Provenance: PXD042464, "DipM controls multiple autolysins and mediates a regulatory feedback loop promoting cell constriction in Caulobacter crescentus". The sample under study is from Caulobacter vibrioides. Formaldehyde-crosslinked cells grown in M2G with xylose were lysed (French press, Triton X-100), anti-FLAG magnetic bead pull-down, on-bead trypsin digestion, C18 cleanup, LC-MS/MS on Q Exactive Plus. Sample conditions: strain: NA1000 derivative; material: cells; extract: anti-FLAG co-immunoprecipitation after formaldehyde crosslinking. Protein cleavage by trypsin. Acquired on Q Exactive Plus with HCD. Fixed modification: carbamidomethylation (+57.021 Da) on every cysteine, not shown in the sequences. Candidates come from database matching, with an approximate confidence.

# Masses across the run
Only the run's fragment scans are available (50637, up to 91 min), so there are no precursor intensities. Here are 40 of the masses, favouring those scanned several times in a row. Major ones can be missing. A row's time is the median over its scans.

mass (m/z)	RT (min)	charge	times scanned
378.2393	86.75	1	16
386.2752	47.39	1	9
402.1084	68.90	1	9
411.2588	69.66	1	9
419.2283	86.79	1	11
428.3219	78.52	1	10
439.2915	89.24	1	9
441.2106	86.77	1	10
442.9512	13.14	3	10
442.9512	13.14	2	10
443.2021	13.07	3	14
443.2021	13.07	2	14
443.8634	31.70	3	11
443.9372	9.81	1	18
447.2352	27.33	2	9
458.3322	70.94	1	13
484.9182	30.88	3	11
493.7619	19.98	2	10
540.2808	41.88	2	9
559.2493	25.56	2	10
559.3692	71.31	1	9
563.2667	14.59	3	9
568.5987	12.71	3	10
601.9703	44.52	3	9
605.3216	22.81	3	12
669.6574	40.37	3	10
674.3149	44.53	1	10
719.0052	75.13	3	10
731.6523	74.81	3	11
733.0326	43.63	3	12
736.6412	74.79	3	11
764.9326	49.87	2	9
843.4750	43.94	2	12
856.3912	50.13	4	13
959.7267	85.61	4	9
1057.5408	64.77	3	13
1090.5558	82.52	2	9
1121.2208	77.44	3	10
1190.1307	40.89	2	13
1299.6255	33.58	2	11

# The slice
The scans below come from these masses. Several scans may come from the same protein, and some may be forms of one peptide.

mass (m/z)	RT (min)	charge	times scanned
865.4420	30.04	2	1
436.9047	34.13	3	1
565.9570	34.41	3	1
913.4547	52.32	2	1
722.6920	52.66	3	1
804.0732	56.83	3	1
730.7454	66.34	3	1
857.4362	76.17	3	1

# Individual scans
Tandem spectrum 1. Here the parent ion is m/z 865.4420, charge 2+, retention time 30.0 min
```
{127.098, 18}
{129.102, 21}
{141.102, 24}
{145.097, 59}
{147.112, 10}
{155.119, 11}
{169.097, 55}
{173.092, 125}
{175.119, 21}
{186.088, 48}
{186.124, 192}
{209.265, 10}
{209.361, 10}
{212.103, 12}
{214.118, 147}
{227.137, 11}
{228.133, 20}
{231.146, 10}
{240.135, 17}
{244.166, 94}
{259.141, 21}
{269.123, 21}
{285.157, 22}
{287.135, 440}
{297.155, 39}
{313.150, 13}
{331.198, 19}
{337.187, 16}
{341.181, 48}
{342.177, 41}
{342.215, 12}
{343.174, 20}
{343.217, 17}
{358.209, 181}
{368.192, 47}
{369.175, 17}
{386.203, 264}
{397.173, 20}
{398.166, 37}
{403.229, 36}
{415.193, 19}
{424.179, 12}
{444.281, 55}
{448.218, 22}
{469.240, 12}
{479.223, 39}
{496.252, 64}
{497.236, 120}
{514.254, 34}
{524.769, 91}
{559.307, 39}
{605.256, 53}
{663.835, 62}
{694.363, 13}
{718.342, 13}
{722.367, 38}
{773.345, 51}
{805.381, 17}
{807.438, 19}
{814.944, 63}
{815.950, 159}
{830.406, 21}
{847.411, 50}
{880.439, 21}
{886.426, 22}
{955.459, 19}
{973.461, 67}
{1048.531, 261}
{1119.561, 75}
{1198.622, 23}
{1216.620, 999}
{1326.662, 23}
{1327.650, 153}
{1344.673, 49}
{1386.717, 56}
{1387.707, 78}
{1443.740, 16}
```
Sequences that fit:
* TANVQPAPASAYDLSPK (99%)
Labelled peaks: y1 (147.112), y2 (244.166), y3 (331.198), y4 (444.281), y5 (559.307), y6 (722.367), y8 (880.439), y10 (1048.531), y10++ (524.769), y11 (1119.561), y12 (1216.620), y13 (1344.673), y14 (1443.740), b2 (173.092), b3 (287.135), b4 (386.203), y1-H2O (129.102), y2-NH3 (227.137), y12-H2O (1198.622), y13-H2O (1326.662), y13-NH3 (1327.650), y13-H2O++ (663.835), b3-H2O (269.123), b4-H2O (368.192), b4-NH3 (369.175), b5-H2O (496.252), b5-NH3 (497.236), a2 (145.097), a3 (259.141), a4 (358.209), int(PA-CO) (141.102), int(PA) (169.097), int(AN) (186.088), int(NV-CO) (186.124), int(NV) (214.118), int(VQ) (228.133), int(APA) (240.135), int(ANV) (285.157), int(QPA) (297.155), int(PAPA) (337.187), int(NVQ) (342.177), int(PASAYD) (605.256)

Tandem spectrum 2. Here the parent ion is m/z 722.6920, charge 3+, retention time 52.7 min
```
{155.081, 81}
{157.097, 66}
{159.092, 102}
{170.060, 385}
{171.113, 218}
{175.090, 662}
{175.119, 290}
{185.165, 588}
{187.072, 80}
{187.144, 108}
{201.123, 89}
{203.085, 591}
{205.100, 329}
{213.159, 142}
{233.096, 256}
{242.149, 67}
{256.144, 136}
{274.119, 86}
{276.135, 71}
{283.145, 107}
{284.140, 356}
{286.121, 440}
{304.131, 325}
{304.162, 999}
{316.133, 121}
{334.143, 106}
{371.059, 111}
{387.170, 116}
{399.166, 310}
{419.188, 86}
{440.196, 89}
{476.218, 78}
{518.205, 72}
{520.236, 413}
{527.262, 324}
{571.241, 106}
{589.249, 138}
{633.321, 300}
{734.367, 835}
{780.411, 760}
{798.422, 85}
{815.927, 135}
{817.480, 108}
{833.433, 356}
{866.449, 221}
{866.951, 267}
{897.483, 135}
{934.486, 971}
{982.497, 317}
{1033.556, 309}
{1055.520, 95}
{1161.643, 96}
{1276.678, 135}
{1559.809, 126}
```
Sequences that fit:
* MATMTAPWDKVTVTLTDER (99%)
Labelled peaks: y1 (175.119), y2 (304.162), y3 (419.188), y4 (520.236), y5 (633.321), y6 (734.367), y7 (833.433), y8 (934.486), y9 (1033.556), y10 (1161.643), y11 (1276.678), y13 (1559.809), y13++ (780.411), y14++ (815.927), y15++ (866.449), y17++ (982.497), b2 (203.085), b3 (304.131), b3-H2O (286.121), b5-H2O (518.205), b6-H2O (589.249), a2 (175.090), a3 (276.135), int(VT) (201.123), int(TM-CO) (205.100), int(TM) (233.096), int(PW-CO) (256.144), int(PW) (284.140), int(TMT-H2O) (316.133), int(TMT) (334.143), int(PWD) (399.166), int(PWDK) (527.262), Imm-W (159.092), y15++ 13C (866.951)

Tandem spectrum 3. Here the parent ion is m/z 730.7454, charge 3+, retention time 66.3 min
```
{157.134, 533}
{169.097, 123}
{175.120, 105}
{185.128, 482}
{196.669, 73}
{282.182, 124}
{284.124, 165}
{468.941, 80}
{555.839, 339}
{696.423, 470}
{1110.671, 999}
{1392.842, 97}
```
Sequences that fit:
* ALLDGDVDPALPVAAILKQDR (60%)
* something else (40%)
Labelled peaks: y1 (175.120), y10 (1110.671), y10++ (555.839), y13++ (696.423), b2 (185.128), a2 (157.134), int(PA) (169.097), int(PAL) (282.182), int(DPA) (284.124)

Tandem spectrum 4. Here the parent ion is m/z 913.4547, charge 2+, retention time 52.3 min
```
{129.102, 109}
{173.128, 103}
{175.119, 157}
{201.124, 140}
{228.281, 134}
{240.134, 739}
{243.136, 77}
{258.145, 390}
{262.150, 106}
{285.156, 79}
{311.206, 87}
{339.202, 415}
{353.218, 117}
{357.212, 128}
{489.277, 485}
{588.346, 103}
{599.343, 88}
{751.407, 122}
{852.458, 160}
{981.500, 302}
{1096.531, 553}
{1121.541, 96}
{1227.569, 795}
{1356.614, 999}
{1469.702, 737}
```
Sequences that fit:
* GVTVLEMDETYVGGISR (99%)
Labelled peaks: y1 (175.119), y2 (262.150), y5 (489.277), y6 (588.346), y7 (751.407), y8 (852.458), y9 (981.500), y10 (1096.531), y11 (1227.569), y12 (1356.614), y13 (1469.702), b3 (258.145), b4 (357.212), b6 (599.343), b3-H2O (240.134), b4-H2O (339.202), a2 (129.102), int(VT-CO) (173.128), int(VT) (201.124), int(LE) (243.136)

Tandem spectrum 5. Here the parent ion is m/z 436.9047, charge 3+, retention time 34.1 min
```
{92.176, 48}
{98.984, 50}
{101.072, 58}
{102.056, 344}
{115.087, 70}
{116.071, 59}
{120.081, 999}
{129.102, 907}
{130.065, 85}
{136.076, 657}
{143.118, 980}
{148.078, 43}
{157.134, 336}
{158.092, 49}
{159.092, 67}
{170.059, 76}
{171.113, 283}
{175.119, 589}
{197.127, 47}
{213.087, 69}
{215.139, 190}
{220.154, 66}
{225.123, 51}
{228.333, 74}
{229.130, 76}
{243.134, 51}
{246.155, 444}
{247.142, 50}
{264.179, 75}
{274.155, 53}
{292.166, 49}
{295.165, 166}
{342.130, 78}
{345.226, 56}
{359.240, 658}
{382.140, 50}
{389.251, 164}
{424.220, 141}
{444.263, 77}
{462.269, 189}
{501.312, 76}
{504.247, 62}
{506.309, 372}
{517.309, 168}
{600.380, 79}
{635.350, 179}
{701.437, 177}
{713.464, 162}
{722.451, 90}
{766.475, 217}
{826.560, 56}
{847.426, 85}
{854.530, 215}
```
Sequences that fit:
* GLKYPDEFIAR (99%)
Labelled peaks: y1 (175.119), y2 (246.155), y3 (359.240), y4 (506.309), y5 (635.350), y7 (847.426), y7++ (424.220), b2 (171.113), b4 (462.269), y1-NH3 (158.092), y2-NH3 (229.130), b4-H2O (444.263), a2 (143.118), int(PD) (213.087), int(KY) (292.166), int(PDE) (342.130), int(KYPD) (504.247), Imm-E (102.056), Imm-F (120.081), Imm-Y (136.076)

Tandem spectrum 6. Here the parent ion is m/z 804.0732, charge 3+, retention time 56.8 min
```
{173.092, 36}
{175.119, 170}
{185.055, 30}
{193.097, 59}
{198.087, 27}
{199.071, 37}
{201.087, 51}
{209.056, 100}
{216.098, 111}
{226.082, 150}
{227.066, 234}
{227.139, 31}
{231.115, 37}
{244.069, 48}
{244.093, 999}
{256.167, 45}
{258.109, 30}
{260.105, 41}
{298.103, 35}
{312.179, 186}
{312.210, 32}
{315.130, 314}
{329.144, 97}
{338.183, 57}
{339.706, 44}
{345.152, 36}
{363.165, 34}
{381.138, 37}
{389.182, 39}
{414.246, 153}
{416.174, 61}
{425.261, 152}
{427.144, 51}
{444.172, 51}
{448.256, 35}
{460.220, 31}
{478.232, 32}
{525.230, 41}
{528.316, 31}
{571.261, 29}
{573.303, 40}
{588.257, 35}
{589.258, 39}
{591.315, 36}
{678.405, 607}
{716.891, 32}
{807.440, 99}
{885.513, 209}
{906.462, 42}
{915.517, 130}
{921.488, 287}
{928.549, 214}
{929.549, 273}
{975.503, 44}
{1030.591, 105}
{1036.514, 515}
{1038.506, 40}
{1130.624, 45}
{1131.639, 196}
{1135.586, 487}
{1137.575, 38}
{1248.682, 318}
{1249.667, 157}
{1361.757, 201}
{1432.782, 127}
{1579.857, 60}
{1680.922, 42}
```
Sequences that fit:
* DQAEQSATFALLVDNEPGVLHR (99%)
Labelled peaks: y1 (175.119), y2 (312.179), y3 (425.261), y6 (678.405), y6++ (339.706), y7 (807.440), y8 (921.488), y9 (1036.514), y10 (1135.586), y11 (1248.682), y12 (1361.757), y13 (1432.782), y13++ (716.891), y14 (1579.857), y15 (1680.922), b2 (244.093), b3 (315.130), b4 (444.172), y18-NH3++ (975.503), b2-H2O (226.082), b2-NH3 (227.066), b3-NH3 (298.103), b4-NH3 (427.144), a2 (216.098), a4 (416.174), int(AT) (173.092), int(AE) (201.087), int(EQ) (258.109), int(QAE) (329.144)

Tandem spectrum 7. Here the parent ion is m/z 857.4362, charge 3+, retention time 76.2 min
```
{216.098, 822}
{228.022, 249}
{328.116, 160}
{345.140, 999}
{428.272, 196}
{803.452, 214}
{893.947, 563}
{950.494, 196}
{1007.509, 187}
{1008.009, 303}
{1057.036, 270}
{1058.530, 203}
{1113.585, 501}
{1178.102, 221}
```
Sequences that fit:
* SQEIVDLWNEILPDDFIDRPR (90%)
Labelled peaks: y3 (428.272), y6 (803.452), y16++ (1007.509), y17++ (1057.036), y18++ (1113.585), y19++ (1178.102), b2 (216.098), b3 (345.140), b3-NH3 (328.116), y16++ 13C (1008.009)

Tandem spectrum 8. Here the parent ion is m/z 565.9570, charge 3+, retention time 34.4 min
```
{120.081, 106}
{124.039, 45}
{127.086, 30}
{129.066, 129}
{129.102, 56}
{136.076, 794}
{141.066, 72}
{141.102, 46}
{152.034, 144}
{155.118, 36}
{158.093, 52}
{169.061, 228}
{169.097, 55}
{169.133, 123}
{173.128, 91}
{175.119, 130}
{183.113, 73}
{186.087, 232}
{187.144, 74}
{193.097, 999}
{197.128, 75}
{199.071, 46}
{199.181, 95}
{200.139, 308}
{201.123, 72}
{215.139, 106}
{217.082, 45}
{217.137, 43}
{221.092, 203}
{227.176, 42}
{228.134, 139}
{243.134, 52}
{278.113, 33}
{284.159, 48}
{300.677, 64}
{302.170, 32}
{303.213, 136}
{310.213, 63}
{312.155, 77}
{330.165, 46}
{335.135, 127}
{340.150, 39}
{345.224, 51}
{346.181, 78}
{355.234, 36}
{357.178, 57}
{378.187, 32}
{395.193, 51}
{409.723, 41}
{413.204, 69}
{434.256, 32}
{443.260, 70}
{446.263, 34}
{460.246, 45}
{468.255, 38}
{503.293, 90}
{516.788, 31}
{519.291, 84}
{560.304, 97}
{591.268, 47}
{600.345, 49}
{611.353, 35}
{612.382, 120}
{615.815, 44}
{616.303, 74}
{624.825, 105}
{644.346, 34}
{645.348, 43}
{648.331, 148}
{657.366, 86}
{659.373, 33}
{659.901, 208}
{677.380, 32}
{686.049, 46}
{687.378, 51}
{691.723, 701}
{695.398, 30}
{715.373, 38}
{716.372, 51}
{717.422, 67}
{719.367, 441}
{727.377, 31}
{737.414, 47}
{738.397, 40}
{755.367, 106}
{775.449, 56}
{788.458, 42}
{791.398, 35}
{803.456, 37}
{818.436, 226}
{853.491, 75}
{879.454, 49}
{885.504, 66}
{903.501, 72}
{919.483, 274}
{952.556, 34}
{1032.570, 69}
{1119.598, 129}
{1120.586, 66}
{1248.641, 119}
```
Sequences that fit:
* GYNIESLTVAETDRK (99%)
Labelled peaks: y2 (303.213), y4 (519.291), y5 (648.331), y6 (719.367), y7 (818.436), y7++ (409.723), y8 (919.483), y8++ (460.246), y9 (1032.570), y9++ (516.788), y10 (1119.598), y10++ (560.304), y11 (1248.641), y11++ (624.825), b2 (221.092), b3 (335.135), y1-H2O (129.102), y11-H2O++ (615.815), a2 (193.097), int(SL-CO) (173.128), int(SL-H2O) (183.113), int(LT-CO) (187.144), int(LT-H2O) (197.128), int(ES-H2O) (199.071), int(NI-CO) (200.139), int(SL) (201.123), int(LT) (215.139), int(ES) (217.082), int(NI) (228.134), int(IE) (243.134), int(YN) (278.113), int(SLT-H2O) (284.159), int(SLT) (302.170), int(IES-H2O) (312.155), int(IES) (330.165), int(NIE) (357.178), Imm-Y (136.076)
Probable second peptide in the scan: GQPVRDTGEPIRVPVGPGTLGR [z=4] - y1 (175.119), b2 (186.087), y3 (345.224), y5 (503.293), y6 (600.345), y7 (657.366), y9 (853.491), y10 (952.556)

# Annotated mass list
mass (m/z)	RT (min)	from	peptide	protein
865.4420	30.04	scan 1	TANVQPAPASAYDLSPK	Acetolactate synthase small subunit (A0A0H3CBE5)
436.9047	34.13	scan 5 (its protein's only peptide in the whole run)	GLKYPDEFIAR	flmE (rests on one peptide)
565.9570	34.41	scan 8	GYNIESLTVAETDRK	Acetolactate synthase small subunit (A0A0H3CBE5)
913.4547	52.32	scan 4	GVTVLEMDETYVGGISR	Protoporphyrinogen oxidase (A0A0H3C6L7)
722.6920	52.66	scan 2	MATMTAPWDKVTVTLTDER	pgl
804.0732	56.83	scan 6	DQAEQSATFALLVDNEPGVLHR	Acetolactate synthase small subunit (A0A0H3CBE5)
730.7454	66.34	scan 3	ALLDGDVDPALPVAAILKQDR (uncertain)	pgl, if the peptide is right
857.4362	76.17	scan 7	SQEIVDLWNEILPDDFIDRPR	Protoporphyrinogen oxidase (A0A0H3C6L7)

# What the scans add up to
- Scans 1, 6 and 8: 3 peptides of Acetolactate synthase small subunit (CCNA_02186, A0A0H3CBE5). These scans cover residues 2-40 and 49-63 of its 185 residues.
- Scans 4 and 7: 2 peptides of Protoporphyrinogen oxidase (CCNA_01157, A0A0H3C6L7). These scans cover residues 29-45 and 65-85 of its 499 residues.